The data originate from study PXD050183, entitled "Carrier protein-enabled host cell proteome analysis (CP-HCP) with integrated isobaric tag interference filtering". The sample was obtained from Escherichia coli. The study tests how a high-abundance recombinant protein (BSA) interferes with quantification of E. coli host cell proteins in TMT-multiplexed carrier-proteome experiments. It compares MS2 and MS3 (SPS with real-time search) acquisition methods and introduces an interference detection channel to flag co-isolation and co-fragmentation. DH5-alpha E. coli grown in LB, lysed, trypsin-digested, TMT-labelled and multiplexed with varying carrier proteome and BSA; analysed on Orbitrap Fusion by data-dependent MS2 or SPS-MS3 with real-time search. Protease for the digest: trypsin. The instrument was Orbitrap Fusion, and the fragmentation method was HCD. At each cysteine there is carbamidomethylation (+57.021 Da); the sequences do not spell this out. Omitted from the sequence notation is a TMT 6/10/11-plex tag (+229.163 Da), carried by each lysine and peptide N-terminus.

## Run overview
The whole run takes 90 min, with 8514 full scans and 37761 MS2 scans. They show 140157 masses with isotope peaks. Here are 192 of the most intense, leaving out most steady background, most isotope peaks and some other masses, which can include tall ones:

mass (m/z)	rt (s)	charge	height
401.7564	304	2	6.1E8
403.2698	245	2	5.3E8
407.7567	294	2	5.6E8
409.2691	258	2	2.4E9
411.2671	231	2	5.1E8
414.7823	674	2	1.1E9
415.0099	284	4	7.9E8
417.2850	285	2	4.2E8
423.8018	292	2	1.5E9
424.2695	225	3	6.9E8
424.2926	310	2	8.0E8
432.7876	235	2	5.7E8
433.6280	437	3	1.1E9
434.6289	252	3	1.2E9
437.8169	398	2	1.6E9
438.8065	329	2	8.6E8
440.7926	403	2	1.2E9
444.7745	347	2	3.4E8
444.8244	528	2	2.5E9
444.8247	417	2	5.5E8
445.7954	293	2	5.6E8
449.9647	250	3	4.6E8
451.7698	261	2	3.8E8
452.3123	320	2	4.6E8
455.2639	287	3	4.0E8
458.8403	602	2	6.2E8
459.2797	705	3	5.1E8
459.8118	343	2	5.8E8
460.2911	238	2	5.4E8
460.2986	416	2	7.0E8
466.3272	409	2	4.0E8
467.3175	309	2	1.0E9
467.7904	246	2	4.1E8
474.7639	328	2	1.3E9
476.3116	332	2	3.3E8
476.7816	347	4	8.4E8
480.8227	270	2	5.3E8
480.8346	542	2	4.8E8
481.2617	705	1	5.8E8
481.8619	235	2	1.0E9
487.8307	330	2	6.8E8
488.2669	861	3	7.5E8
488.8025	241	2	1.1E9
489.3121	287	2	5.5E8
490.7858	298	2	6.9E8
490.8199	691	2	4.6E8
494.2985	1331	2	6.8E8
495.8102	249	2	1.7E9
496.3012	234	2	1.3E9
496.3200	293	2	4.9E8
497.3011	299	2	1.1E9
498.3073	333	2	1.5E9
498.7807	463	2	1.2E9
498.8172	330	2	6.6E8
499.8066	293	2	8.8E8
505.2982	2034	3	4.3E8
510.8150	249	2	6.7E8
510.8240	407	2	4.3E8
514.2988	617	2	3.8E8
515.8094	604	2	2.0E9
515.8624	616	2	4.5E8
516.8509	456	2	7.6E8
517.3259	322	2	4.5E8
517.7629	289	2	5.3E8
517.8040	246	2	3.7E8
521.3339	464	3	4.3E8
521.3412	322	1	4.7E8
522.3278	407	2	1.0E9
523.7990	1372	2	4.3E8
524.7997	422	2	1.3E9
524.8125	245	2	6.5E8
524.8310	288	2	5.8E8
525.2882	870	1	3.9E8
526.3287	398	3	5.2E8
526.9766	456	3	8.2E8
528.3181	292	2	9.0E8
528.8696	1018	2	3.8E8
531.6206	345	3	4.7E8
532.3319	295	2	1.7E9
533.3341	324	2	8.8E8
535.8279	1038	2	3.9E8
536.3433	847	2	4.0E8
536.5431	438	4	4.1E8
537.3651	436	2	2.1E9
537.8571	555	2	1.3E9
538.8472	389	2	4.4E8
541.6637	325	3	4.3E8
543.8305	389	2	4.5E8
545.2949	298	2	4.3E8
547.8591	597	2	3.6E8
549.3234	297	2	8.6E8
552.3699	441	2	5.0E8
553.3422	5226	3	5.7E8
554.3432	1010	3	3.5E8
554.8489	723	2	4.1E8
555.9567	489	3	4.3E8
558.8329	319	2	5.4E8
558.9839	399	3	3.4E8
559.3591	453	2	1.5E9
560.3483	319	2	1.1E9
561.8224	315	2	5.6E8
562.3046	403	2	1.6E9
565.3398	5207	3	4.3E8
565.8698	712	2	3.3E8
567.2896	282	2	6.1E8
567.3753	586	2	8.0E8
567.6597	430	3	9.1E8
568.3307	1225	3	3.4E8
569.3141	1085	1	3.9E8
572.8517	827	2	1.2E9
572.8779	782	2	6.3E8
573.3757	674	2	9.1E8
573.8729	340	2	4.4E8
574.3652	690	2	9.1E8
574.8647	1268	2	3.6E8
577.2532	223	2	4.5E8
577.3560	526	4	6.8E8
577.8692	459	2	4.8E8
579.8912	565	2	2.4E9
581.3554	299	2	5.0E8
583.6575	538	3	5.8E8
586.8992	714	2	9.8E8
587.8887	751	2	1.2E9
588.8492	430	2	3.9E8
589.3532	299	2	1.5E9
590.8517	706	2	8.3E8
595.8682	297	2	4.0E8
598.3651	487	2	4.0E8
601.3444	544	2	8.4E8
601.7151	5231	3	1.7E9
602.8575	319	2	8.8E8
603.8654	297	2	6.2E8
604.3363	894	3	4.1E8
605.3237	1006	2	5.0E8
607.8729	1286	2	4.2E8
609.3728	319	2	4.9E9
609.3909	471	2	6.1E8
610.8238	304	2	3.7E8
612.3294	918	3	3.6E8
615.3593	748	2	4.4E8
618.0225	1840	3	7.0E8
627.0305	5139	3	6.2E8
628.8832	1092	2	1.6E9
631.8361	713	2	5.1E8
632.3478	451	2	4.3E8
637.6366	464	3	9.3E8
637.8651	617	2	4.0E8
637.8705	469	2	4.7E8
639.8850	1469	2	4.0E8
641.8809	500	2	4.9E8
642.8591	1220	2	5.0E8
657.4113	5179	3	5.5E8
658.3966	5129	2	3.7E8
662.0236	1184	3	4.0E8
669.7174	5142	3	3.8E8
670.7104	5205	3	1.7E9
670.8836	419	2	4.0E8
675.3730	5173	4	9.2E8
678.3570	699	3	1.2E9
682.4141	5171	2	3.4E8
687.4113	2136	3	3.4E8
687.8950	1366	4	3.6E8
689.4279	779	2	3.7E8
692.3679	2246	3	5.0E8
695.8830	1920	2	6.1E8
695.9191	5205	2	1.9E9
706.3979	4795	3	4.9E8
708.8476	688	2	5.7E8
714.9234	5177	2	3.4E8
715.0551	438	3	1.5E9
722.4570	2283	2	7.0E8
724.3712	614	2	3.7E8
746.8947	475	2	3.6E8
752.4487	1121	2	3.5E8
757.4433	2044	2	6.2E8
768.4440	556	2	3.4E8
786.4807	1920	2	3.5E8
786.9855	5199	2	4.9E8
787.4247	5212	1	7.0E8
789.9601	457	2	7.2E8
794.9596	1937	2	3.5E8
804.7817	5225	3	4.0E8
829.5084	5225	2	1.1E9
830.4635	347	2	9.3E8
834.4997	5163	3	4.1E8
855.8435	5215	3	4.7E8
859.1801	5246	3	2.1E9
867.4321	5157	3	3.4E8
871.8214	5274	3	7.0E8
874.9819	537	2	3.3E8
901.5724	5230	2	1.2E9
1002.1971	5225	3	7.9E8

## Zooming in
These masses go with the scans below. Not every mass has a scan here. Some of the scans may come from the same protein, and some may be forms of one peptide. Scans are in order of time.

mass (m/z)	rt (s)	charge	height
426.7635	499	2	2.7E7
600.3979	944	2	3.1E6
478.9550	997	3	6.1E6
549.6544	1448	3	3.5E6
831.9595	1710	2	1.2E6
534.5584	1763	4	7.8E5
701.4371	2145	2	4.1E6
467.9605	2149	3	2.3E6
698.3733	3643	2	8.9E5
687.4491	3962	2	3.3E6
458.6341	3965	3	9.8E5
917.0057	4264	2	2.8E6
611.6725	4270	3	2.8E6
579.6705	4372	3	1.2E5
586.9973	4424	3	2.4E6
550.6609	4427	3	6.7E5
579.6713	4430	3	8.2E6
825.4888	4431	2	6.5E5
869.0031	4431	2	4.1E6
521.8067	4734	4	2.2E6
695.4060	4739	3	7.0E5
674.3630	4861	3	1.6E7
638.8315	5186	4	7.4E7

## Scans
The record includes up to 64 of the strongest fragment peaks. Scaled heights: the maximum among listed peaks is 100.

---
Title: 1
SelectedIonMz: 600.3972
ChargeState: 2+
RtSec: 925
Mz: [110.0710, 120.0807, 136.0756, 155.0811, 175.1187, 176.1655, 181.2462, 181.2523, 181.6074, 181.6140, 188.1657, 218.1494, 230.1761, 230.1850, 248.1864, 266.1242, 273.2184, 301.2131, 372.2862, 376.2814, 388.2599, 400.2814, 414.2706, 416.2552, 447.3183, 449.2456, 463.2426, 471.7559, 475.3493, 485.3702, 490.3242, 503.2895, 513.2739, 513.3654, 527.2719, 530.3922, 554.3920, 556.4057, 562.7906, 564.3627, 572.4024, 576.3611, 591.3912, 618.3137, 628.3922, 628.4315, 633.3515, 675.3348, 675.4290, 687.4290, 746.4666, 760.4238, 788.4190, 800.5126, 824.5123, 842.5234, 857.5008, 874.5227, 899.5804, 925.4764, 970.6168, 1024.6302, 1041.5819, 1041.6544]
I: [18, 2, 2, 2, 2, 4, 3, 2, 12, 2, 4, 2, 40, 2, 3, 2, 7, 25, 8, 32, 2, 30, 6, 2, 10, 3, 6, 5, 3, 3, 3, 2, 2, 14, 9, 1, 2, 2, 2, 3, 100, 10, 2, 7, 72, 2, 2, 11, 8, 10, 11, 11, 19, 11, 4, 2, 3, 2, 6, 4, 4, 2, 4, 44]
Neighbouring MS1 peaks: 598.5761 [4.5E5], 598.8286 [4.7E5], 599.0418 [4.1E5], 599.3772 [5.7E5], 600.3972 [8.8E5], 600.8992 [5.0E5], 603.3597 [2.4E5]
Suggested sequence: AVIDPVK (prob. 0.99)
What each peak is: 572.4024 -> y3, 628.3922 -> b4, 376.2814 -> y1, 400.2814 -> b2, 301.2131 -> b1, 513.3654 -> b3, 800.5126 -> y5, 687.4290 -> y4, 372.2862 -> a2, 273.2184 -> a1, 899.5804 -> y6, 824.5123 -> b6, 475.3493 -> y2, 485.3702 -> a3, 554.3920 -> y3-18, 591.3912 -> precursor-18^2

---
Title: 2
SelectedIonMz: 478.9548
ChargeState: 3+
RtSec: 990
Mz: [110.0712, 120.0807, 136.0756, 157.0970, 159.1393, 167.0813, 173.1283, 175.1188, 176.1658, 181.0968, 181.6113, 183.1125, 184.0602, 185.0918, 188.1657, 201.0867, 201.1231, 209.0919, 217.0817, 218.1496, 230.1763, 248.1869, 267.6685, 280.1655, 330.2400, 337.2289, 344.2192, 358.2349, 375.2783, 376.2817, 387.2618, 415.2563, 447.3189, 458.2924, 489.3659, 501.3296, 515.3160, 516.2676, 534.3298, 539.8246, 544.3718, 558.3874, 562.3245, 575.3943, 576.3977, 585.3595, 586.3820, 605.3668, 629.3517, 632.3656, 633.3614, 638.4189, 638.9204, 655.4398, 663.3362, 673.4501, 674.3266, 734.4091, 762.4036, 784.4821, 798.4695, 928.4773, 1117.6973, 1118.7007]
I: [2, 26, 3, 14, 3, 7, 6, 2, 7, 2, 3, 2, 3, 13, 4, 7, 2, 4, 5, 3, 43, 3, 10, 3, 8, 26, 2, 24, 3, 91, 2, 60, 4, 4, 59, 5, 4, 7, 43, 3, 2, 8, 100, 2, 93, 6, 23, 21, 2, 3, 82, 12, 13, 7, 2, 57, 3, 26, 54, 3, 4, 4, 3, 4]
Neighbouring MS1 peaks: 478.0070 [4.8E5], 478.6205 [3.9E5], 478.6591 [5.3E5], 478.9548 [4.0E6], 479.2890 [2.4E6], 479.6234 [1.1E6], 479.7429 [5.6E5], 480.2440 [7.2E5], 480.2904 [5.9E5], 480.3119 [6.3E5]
Suggested sequence: QGFAEPSLK (prob. 0.99)
What each peak is: 562.3245 -> b3, 576.3977 -> y3, 376.2817 -> y1, 633.3614 -> b4, 415.2563 -> b2, 489.3659 -> y2, 673.4501 -> y4, 762.4036 -> b5, 534.3298 -> a3, 734.4091 -> a5, 120.0807 -> imm. F, 337.2289 -> y4^2, 358.2349 -> b1, 605.3668 -> a4, 330.2400 -> a1, 558.3874 -> y3-18, 655.4398 -> y4-18, 928.4773 -> b7-18, 784.4821 -> y5-18, 387.2618 -> a2

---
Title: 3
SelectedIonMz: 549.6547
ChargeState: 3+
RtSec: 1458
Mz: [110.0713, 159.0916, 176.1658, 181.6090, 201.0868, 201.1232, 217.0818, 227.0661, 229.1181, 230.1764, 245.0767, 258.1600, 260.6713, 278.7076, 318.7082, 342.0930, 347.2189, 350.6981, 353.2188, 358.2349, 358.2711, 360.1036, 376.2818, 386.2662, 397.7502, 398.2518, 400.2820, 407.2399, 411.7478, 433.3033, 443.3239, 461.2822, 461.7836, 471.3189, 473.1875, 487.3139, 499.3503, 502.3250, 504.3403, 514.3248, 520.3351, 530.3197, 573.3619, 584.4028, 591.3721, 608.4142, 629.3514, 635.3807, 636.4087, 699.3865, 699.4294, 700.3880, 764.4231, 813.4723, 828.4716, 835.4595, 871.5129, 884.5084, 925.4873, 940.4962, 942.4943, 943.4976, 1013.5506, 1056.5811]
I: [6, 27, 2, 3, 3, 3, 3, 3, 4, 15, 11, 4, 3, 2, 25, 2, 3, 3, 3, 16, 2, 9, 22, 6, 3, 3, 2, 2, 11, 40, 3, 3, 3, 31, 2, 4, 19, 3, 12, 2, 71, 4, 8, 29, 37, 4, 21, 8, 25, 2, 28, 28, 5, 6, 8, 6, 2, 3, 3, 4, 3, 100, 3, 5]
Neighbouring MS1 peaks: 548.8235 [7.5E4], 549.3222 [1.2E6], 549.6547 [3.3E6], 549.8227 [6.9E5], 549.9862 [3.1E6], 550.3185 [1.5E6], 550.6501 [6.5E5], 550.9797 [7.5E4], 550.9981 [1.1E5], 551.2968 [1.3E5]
Suggested sequence: QIIDEDLASGK (prob. 0.99)
What each peak is: 943.4976 -> b6, 520.3351 -> y3, 433.3033 -> y2, 591.3721 -> y4, 471.3189 -> b2, 584.4028 -> b3, 699.4294 -> b4, 376.2818 -> y1, 358.2349 -> b1, 573.3619 -> y4-18, 828.4716 -> b5, 1056.5811 -> b7, 443.3239 -> a2, 502.3250 -> y3-18, 925.4873 -> b6-18, 260.6713 -> y3^2, 358.2711 -> y1-18

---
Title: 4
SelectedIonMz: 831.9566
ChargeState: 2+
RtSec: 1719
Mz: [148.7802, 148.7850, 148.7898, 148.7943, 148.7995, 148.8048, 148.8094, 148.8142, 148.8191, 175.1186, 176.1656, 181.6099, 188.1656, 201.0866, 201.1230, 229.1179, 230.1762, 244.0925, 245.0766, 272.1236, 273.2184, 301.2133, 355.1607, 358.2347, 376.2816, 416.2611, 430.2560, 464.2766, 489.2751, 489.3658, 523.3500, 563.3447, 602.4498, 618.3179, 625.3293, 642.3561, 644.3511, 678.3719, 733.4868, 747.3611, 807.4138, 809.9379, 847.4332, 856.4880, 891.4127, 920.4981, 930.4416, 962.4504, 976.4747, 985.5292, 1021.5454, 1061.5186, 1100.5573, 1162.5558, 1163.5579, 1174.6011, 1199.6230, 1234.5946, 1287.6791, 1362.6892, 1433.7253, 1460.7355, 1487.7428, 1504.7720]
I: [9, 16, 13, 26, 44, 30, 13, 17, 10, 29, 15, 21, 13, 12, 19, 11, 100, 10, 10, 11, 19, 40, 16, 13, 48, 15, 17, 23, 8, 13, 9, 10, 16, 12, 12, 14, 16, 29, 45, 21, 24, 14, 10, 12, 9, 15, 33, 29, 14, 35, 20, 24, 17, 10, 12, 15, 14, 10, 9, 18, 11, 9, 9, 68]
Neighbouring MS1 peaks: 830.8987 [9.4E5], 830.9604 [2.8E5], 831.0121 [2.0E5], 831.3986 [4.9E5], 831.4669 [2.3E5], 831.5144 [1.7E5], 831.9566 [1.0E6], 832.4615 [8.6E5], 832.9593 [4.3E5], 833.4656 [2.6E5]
Suggested sequence: AYVDELTPEQIR (prob. 0.99)
What each peak is: 985.5292 -> y8, 175.1186 -> y1, 678.3719 -> b4, 807.4138 -> b5, 464.2766 -> b2, 1021.5454 -> b7, 1362.6892 -> y11, 1100.5573 -> y9, 355.1607 -> internal PEQ, 416.2611 -> y3, 920.4981 -> b6, 642.3561 -> y5, 1199.6230 -> y10, 856.4880 -> y7, 625.3293 -> y5-17, 563.3447 -> b3

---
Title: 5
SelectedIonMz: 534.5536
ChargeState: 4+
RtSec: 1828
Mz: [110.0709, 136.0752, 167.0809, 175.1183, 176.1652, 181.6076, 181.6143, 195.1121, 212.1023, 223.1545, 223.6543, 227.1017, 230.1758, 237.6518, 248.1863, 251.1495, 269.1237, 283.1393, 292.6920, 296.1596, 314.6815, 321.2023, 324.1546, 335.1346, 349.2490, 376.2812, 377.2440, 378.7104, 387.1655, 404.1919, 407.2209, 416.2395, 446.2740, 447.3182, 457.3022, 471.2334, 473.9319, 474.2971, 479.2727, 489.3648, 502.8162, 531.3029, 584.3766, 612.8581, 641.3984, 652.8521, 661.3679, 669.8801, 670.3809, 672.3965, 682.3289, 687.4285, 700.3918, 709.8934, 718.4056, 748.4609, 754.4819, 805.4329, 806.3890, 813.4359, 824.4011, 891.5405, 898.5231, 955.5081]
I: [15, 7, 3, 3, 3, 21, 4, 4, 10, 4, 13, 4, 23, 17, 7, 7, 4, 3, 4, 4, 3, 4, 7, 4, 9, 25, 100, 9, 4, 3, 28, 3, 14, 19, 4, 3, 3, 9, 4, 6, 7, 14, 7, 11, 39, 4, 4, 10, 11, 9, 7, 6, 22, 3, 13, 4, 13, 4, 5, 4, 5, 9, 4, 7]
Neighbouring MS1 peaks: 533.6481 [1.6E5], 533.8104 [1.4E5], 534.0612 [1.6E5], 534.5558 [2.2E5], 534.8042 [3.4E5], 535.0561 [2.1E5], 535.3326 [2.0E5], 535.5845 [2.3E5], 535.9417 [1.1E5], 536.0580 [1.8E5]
Suggested sequence: FPPEPNGYLHIGHAK (prob. 0.99)
What each peak is: 377.2440 -> b1, 641.3984 -> y4, 376.2812 -> y1, 700.3918 -> b4, 447.3182 -> y2, 110.0709 -> imm. H, 446.2740 -> y6^2, 754.4819 -> y5, 718.4056 -> y11^2, 670.3809 -> y10^2 13C, 612.8581 -> y9^2, 669.8801 -> y10^2, 212.1023 -> internal PN, 891.5405 -> y6, 474.2971 -> b2, 672.3965 -> a4, 349.2490 -> a1, 584.3766 -> y3, 251.1495 -> internal LH, 502.8162 -> y7^2, 324.1546 -> internal PPE, 136.0752 -> imm. Y, 661.3679 -> y10-17^2, 223.1545 -> internal LH-28, 292.6920 -> y3^2, 269.1237 -> internal PNG, 321.2023 -> y4^2, 335.1346 -> internal NGY, 479.2727 -> y11^3, 227.1017 -> internal PE, 195.1121 -> internal PP, 709.8934 -> y11-17^2

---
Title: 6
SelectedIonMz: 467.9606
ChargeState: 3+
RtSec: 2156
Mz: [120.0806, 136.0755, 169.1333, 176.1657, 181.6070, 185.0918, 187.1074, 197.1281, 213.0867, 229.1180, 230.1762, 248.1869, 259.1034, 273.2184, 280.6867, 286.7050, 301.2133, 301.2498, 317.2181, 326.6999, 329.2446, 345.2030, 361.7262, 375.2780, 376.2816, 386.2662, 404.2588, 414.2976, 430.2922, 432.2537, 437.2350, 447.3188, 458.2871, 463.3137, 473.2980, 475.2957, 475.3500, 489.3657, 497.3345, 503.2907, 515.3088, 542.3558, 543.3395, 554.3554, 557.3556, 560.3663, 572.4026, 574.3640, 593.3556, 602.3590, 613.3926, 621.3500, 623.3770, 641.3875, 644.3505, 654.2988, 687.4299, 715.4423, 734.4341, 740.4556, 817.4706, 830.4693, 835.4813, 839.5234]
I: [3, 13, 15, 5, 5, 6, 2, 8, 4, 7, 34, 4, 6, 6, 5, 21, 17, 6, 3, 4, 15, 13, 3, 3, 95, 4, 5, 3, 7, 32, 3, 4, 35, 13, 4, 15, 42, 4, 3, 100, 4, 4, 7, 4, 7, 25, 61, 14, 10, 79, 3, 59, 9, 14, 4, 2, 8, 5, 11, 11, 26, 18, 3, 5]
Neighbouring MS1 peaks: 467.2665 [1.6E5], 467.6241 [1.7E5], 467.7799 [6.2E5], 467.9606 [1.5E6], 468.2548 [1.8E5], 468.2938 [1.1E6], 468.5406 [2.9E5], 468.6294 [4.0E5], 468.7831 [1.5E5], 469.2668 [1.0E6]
Against scan 1, this peptide measures about 202.08 Da heavier. Shared peaks include that scan's b1, y1, y2, y3 and y4. Moved by the same mass: that scan's b2 to 602.3590 (b4 here), b3 to 715.4423 (b5 here), b4 to 830.4693 (b6 here).
Suggested sequence: AMAVIDPVK (prob. 0.99)
What each peak is: 503.2907 -> b3, 376.2816 -> y1, 602.3590 -> b4, 572.4026 -> y3, 475.3500 -> y2, 432.2537 -> b2, 286.7050 -> y3^2, 830.4693 -> b6, 301.2133 -> b1, 475.2957 -> a3, 574.3640 -> a4, 687.4299 -> y4, 273.2184 -> a1, 715.4423 -> b5, 404.2588 -> a2

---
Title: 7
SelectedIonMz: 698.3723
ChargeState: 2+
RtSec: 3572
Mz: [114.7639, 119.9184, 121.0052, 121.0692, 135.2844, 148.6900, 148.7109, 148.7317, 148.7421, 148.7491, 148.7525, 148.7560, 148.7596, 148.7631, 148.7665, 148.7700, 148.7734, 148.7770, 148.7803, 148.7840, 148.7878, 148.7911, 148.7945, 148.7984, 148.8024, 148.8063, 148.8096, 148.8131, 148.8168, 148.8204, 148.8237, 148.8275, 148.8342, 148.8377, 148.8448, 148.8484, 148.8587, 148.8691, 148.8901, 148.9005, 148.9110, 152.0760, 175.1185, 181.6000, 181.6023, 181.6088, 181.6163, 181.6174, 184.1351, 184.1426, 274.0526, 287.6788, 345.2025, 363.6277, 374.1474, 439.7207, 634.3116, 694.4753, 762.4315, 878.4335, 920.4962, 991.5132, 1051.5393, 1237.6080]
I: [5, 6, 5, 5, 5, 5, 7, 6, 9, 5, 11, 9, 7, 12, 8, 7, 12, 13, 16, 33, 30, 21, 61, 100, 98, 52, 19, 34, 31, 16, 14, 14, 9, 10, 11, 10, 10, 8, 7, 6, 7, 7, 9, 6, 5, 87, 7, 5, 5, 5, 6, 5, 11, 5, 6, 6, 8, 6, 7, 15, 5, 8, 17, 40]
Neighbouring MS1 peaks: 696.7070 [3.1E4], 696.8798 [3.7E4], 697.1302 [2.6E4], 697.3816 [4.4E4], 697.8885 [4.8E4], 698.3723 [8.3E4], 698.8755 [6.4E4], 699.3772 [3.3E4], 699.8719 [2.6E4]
Suggested sequence: DMASPFIVMR (prob. 0.75)
What each peak is: 1051.5393 -> y9, 878.4335 -> b6, 345.2025 -> b1, 175.1185 -> y1, 634.3116 -> b4, 991.5132 -> b7, 762.4315 -> y6, 920.4962 -> y8

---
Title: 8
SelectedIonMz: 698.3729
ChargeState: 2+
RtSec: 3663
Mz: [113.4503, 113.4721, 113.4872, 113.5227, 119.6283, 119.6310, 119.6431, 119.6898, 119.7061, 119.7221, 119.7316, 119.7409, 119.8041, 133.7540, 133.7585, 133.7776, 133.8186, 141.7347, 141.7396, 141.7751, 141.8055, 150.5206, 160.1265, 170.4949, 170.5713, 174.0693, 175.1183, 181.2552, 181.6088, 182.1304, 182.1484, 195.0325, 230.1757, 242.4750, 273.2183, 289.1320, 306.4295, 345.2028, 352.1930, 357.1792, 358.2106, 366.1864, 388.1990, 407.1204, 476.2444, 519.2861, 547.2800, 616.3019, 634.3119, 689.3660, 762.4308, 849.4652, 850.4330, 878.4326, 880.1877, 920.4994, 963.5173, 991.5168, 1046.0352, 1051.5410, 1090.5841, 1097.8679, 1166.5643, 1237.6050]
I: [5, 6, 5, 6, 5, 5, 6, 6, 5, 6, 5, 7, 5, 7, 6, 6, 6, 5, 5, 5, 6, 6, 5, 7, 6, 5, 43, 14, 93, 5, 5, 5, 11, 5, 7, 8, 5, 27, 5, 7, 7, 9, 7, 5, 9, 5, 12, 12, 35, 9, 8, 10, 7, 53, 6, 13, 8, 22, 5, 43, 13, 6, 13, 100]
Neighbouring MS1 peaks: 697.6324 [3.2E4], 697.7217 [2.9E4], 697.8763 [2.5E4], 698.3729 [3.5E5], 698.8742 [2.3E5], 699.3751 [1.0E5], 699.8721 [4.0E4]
Suggested sequence: DMASPFIVMR (prob. 0.99)
What each peak is: 878.4326 -> b6, 175.1183 -> y1, 1051.5410 -> y9, 634.3119 -> b4, 345.2028 -> b1, 991.5168 -> b7, 920.4994 -> y8, 1090.5841 -> b8, 616.3019 -> b4-18, 547.2800 -> b3, 849.4652 -> y7, 476.2444 -> b2, 689.3660 -> precursor-18^2, 963.5173 -> a7, 289.1320 -> y2-17, 762.4308 -> y6, 850.4330 -> a6, 388.1990 -> y3-17, 519.2861 -> a3

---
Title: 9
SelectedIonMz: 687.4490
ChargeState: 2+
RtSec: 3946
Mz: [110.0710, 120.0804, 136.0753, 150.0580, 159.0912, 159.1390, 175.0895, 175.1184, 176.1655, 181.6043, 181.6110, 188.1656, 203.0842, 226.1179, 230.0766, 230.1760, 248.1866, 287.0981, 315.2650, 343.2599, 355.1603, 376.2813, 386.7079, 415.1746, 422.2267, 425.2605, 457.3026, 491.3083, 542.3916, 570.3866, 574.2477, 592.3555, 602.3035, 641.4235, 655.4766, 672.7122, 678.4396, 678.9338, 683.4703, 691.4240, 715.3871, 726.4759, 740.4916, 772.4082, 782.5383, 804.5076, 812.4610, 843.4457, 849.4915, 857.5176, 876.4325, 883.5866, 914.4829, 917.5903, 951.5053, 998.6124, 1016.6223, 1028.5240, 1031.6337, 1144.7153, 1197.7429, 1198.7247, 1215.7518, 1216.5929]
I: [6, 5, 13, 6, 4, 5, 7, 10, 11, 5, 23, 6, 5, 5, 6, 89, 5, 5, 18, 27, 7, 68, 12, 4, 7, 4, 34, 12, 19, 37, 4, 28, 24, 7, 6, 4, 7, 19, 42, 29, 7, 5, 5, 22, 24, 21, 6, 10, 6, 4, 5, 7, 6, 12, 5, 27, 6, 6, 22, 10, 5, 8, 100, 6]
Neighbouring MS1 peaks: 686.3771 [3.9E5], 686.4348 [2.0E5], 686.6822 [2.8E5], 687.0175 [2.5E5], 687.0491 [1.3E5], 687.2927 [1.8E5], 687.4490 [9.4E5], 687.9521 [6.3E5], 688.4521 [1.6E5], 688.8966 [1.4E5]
Suggested sequence: LNLLVTDK (prob. 0.99)
What each peak is: 376.2813 -> y1, 683.4703 -> b4, 570.3866 -> b3, 457.3026 -> b2, 691.4240 -> y4, 592.3555 -> y3, 998.6124 -> b7, 343.2599 -> b1, 782.5383 -> b5, 1031.6337 -> y7, 804.5076 -> y5, 678.9338 -> precursor-17^2, 542.3916 -> a3, 315.2650 -> a1, 917.5903 -> y6, 491.3083 -> y2, 678.4396 -> precursor-18^2, 883.5866 -> b6, 655.4766 -> a4

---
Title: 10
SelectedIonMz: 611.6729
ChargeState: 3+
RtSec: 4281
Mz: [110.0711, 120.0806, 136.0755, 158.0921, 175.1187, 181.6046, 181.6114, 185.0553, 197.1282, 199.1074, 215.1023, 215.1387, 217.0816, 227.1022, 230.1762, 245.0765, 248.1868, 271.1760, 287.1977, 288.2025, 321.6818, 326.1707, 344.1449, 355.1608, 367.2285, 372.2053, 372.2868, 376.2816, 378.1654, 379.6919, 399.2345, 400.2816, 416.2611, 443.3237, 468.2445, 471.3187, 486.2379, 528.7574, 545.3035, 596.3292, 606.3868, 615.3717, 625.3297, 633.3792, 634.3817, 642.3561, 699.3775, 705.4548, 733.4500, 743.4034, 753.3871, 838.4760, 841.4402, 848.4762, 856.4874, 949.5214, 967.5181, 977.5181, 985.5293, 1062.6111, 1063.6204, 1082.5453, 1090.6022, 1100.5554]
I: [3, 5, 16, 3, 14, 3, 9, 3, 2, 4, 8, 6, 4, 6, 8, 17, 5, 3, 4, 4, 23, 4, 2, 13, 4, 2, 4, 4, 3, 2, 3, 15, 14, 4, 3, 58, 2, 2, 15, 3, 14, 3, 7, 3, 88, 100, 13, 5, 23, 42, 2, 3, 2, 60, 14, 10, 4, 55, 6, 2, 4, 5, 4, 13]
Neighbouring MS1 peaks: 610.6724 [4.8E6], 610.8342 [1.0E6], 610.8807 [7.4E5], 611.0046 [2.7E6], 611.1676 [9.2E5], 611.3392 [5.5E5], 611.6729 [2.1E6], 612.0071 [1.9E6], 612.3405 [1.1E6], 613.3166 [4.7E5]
Against scan 4, this peptide measures about 170.10 Da heavier. Recurring here: that scan's y1, y3, y5, y7, y8 and y9. Moved by the same mass: scan 4's b2 to 634.3817 (b4 here), b3 to 733.4500 (b5 here), b4 to 848.4762 (b6 here), b5 to 977.5181 (b7 here), b6 to 1090.6022 (b8 here).
Suggested sequence: GLAYVDELTPEQIR (prob. 0.99)
What each peak is: 642.3561 -> y5, 634.3817 -> b4, 848.4762 -> b6, 977.5181 -> b7, 743.4034 -> y6, 733.4500 -> b5, 321.6818 -> y5^2, 245.0765 -> internal DE, 136.0755 -> imm. Y, 545.3035 -> y4, 856.4874 -> y7, 175.1187 -> y1, 416.2611 -> y3, 355.1608 -> internal PEQ, 1100.5554 -> y9, 949.5214 -> a7, 215.1023 -> internal VD, 625.3297 -> y5-17, 985.5293 -> y8, 215.1387 -> internal LT, 227.1022 -> internal PE, 1082.5453 -> y9-18, 217.0816 -> internal DE-28, 967.5181 -> y8-18, 199.1074 -> internal TP, 1090.6022 -> b8, 288.2025 -> y2, 158.0921 -> y1-17, 838.4760 -> y7-18, 468.2445 -> internal PEQI, 271.1760 -> y2-17, 378.1654 -> internal YVD, 399.2345 -> y3-17, 372.2053 -> y6^2, 344.1449 -> internal VDE, 197.1282 -> internal LT-18

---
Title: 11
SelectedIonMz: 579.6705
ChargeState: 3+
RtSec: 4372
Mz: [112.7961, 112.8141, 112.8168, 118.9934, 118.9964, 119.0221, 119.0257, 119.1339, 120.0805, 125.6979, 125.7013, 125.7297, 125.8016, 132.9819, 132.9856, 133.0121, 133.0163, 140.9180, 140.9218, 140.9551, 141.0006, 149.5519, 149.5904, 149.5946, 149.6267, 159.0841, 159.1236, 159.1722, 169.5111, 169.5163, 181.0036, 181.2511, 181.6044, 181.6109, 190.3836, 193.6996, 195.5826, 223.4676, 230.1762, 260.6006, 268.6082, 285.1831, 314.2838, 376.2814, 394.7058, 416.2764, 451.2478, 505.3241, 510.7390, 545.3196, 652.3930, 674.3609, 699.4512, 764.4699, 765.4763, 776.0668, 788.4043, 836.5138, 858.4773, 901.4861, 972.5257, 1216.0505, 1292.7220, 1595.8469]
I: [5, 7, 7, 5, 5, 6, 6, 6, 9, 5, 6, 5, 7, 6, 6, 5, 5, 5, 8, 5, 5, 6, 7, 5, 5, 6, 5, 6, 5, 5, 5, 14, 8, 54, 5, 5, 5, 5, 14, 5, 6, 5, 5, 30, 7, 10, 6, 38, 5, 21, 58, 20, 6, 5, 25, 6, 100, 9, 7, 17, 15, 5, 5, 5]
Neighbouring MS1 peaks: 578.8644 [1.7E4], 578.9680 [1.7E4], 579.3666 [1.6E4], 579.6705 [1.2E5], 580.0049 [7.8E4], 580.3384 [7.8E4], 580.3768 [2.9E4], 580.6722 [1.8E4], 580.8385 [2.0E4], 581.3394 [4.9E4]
Suggested sequence: SVEENLALFEK (prob. 0.99)
What each peak is: 788.4043 -> b5, 652.3930 -> y3, 505.3241 -> y2, 376.2814 -> y1, 765.4763 -> y4, 545.3196 -> b3, 674.3609 -> b4, 901.4861 -> b6, 972.5257 -> b7, 416.2764 -> b2, 836.5138 -> y5, 120.0805 -> imm. F

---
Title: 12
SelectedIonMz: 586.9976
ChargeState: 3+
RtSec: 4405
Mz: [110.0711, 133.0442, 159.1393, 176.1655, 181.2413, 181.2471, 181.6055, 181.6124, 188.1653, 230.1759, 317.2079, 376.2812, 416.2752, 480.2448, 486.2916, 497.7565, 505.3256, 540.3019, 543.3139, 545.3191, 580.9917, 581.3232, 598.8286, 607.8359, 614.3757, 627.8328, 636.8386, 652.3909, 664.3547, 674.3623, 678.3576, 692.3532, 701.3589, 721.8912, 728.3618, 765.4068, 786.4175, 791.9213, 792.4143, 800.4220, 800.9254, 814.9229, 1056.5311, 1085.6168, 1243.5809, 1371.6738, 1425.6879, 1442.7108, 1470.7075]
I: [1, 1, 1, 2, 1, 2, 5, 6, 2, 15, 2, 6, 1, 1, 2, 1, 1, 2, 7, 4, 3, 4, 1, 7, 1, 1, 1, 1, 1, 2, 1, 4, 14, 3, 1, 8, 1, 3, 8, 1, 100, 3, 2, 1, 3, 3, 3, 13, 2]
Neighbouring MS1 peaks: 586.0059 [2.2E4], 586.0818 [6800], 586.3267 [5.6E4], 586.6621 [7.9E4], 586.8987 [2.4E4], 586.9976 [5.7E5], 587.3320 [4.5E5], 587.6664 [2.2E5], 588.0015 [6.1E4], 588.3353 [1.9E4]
Suggested sequence: unknown

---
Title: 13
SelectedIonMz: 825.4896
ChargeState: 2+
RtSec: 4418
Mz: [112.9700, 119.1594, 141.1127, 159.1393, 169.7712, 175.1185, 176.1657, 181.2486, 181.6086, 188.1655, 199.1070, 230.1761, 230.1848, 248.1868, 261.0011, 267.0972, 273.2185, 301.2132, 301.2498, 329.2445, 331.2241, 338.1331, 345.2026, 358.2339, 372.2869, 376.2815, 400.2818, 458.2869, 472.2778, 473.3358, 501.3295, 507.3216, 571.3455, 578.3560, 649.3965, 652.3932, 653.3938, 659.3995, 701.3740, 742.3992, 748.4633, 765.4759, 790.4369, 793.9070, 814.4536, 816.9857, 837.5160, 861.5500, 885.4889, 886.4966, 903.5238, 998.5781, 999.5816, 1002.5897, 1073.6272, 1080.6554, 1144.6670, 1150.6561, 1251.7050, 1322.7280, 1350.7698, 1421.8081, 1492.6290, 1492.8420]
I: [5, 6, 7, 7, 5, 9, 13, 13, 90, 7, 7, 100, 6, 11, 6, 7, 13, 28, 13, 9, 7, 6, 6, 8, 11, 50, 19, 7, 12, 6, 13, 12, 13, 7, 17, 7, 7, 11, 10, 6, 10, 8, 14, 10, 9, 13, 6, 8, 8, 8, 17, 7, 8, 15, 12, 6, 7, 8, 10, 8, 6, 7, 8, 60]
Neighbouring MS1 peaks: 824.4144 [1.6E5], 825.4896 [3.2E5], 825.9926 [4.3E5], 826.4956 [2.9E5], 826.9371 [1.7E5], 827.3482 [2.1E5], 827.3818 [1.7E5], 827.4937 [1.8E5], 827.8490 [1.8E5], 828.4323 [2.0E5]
Against scan 11, the neutral mass is about 87.03 Da lighter. Recurring here: that scan's y1, y3 and y4. Moved by the same mass: that scan's b2 to 329.2445 (b1 here), b3 to 458.2869 (b2 here), b5 to 701.3740 (b4 here), b6 to 814.4536 (b5 here), b7 to 885.4889 (b6 here).
Suggested sequence: VEENLALFEK (prob. 0.85)
What each peak is: 376.2815 -> y1, 816.9857 -> precursor-17^2, 301.2498 -> a1, 748.4633 -> y4-17, 701.3740 -> b4, 814.4536 -> b5, 329.2445 -> b1, 886.4966 -> b6 13C, 885.4889 -> b6, 765.4759 -> y4, 999.5816 -> b7 13C, 998.5781 -> b7, 458.2869 -> b2, 652.3932 -> y3

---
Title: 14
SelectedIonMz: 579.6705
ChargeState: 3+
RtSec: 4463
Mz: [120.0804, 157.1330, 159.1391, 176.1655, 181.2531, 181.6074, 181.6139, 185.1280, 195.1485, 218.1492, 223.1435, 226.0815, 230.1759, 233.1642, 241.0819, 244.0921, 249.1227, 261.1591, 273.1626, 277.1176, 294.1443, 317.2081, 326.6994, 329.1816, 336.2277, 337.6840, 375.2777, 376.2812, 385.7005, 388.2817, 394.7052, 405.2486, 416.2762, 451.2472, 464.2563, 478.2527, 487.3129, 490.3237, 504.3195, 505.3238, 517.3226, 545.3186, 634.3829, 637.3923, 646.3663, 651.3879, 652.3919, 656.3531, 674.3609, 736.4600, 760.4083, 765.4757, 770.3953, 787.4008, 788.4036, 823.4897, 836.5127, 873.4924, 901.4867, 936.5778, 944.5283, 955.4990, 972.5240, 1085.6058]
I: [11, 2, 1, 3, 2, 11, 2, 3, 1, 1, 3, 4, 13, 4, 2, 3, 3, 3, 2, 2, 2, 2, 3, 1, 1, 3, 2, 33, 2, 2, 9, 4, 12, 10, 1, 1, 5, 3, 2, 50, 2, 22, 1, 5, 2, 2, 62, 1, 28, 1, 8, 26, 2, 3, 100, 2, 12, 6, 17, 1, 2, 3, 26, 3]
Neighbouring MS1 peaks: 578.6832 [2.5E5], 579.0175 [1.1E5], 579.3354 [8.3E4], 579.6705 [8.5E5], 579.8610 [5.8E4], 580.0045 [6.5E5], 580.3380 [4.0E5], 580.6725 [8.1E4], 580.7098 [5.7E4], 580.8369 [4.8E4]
The same precursor as scan 11, but 2 min later. Recurring here: scan 11's b5, b6, b7, y1, y2, y3, y4 and y5.
Suggested sequence: SVEENLALFEK (prob. 0.99)
What each peak is: 788.4036 -> b5, 652.3919 -> y3, 505.3238 -> y2, 376.2812 -> y1, 674.3609 -> b4, 972.5240 -> b7, 765.4757 -> y4, 545.3186 -> b3, 901.4867 -> b6, 836.5127 -> y5, 416.2762 -> b2, 120.0804 -> imm. F, 760.4083 -> a5, 873.4924 -> a6, 487.3129 -> y2-18, 955.4990 -> b7-17, 1085.6058 -> b8, 326.6994 -> y3^2, 185.1280 -> internal LA, 317.2081 -> b1, 157.1330 -> internal LA-28, 770.3953 -> b5-18, 944.5283 -> a7, 646.3663 -> a4, 388.2817 -> a2, 517.3226 -> a3, 656.3531 -> b4-18, 634.3829 -> y3-18

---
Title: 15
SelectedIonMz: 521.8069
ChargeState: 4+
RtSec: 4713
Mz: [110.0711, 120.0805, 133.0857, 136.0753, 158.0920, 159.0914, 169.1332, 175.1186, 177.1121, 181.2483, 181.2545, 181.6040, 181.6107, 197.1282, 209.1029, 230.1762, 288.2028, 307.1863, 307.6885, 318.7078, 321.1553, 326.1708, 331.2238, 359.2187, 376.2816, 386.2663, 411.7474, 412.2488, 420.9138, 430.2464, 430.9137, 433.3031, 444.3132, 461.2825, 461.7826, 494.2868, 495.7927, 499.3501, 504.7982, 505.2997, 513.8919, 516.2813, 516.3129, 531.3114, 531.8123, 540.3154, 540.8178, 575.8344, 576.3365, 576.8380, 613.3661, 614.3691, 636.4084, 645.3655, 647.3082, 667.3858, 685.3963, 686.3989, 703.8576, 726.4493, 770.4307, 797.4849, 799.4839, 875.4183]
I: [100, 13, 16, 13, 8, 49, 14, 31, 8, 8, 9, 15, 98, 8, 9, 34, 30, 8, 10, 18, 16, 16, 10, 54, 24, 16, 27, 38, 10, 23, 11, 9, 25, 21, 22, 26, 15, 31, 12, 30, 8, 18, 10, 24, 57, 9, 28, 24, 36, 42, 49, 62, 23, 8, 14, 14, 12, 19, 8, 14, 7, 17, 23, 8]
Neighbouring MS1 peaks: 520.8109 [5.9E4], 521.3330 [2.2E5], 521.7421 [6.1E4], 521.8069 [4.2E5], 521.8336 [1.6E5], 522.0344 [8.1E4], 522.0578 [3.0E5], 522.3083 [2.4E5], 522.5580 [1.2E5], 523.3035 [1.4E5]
Suggested sequence: GVIHWVSAAHALPVEIR (prob. 0.99)
What each peak is: 110.0711 -> imm. H, 613.3661 -> y5, 159.0914 -> imm. W, 499.3501 -> b3, 175.1186 -> y1, 288.2028 -> y2, 411.7474 -> b5^2, 494.2868 -> y9-18^2, 531.3114 -> b8-18^2, 575.8344 -> b9^2, 636.4084 -> b4, 461.7826 -> b6^2 13C, 461.2825 -> b6^2, 318.7078 -> b4^2, 797.4849 -> y7, 326.1708 -> internal PVE, 386.2663 -> b2, 495.7927 -> b7-18^2, 726.4493 -> y6, 504.7982 -> b7^2, 516.3129 -> y4, 540.3154 -> b8^2, 307.1863 -> y5^2, 158.0920 -> y1-17

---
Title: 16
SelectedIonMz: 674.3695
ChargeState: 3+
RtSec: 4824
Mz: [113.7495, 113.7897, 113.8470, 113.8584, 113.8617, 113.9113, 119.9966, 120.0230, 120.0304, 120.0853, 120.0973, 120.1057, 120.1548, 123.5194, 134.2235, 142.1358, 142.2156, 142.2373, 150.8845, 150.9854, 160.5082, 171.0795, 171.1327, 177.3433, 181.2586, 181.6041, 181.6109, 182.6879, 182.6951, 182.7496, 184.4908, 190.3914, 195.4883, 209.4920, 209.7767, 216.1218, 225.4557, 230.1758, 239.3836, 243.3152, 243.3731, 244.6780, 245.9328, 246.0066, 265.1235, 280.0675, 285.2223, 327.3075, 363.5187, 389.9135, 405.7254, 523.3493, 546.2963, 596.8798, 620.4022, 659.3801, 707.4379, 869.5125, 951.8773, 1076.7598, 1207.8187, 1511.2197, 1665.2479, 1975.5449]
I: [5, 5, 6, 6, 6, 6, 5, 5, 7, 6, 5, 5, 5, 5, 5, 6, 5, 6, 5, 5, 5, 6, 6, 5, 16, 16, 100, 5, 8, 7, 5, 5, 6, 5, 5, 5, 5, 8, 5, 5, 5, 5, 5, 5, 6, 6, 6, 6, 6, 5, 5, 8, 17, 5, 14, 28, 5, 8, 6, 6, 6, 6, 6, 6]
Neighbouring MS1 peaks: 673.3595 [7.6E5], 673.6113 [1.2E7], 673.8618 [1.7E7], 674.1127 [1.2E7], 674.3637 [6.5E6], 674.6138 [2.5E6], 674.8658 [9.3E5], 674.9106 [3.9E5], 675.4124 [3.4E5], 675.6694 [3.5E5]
Suggested sequence: NAMLPLENSDSPFK (prob. 0.90)
What each peak is: 659.3801 -> b4, 546.2963 -> b3, 620.4022 -> y3, 869.5125 -> b6, 523.3493 -> y2, 707.4379 -> y4

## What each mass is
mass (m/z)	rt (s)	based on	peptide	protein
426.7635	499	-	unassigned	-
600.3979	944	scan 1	AVIDPVK	glnS
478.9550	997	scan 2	QGFAEPSLK	glnS
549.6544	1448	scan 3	QIIDEDLASGK	glnS
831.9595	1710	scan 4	AYVDELTPEQIR	glnS
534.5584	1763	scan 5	FPPEPNGYLHIGHAK	glnS
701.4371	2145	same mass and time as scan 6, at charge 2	AMAVIDPVK	glnS
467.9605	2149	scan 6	AMAVIDPVK	glnS
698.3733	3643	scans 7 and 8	DMASPFIVMR	glnS
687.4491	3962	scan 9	LNLLVTDK	glnS
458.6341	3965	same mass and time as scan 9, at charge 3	LNLLVTDK	glnS
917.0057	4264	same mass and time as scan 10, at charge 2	GLAYVDELTPEQIR	glnS
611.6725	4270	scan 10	GLAYVDELTPEQIR	glnS
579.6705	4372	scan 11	SVEENLALFEK	glnS
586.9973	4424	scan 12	unassigned	-
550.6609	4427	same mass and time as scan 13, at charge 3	VEENLALFEK	glnS
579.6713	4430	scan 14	SVEENLALFEK	glnS
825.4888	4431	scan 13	VEENLALFEK	glnS
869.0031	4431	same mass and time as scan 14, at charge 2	SVEENLALFEK	glnS
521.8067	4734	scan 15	GVIHWVSAAHALPVEIR	glnS
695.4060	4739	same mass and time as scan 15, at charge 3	GVIHWVSAAHALPVEIR	glnS
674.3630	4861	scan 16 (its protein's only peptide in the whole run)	NAMLPLENSDSPFK	evgS (rests on one peptide)
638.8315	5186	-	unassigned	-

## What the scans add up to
- Scans 1, 2, 3, 4, 5, 6, 8, 9, 10, 11, 13, 14 and 15: 12 peptides of Glutamine--tRNA ligase (glnS, Q8X9H8). These scans cover residues 14-24, 32-46, 118-131, 150-160, 178-187, 274-281, 343-351, 455-471 and 501-509 of its 554 residues. Scan 7 may belong here too.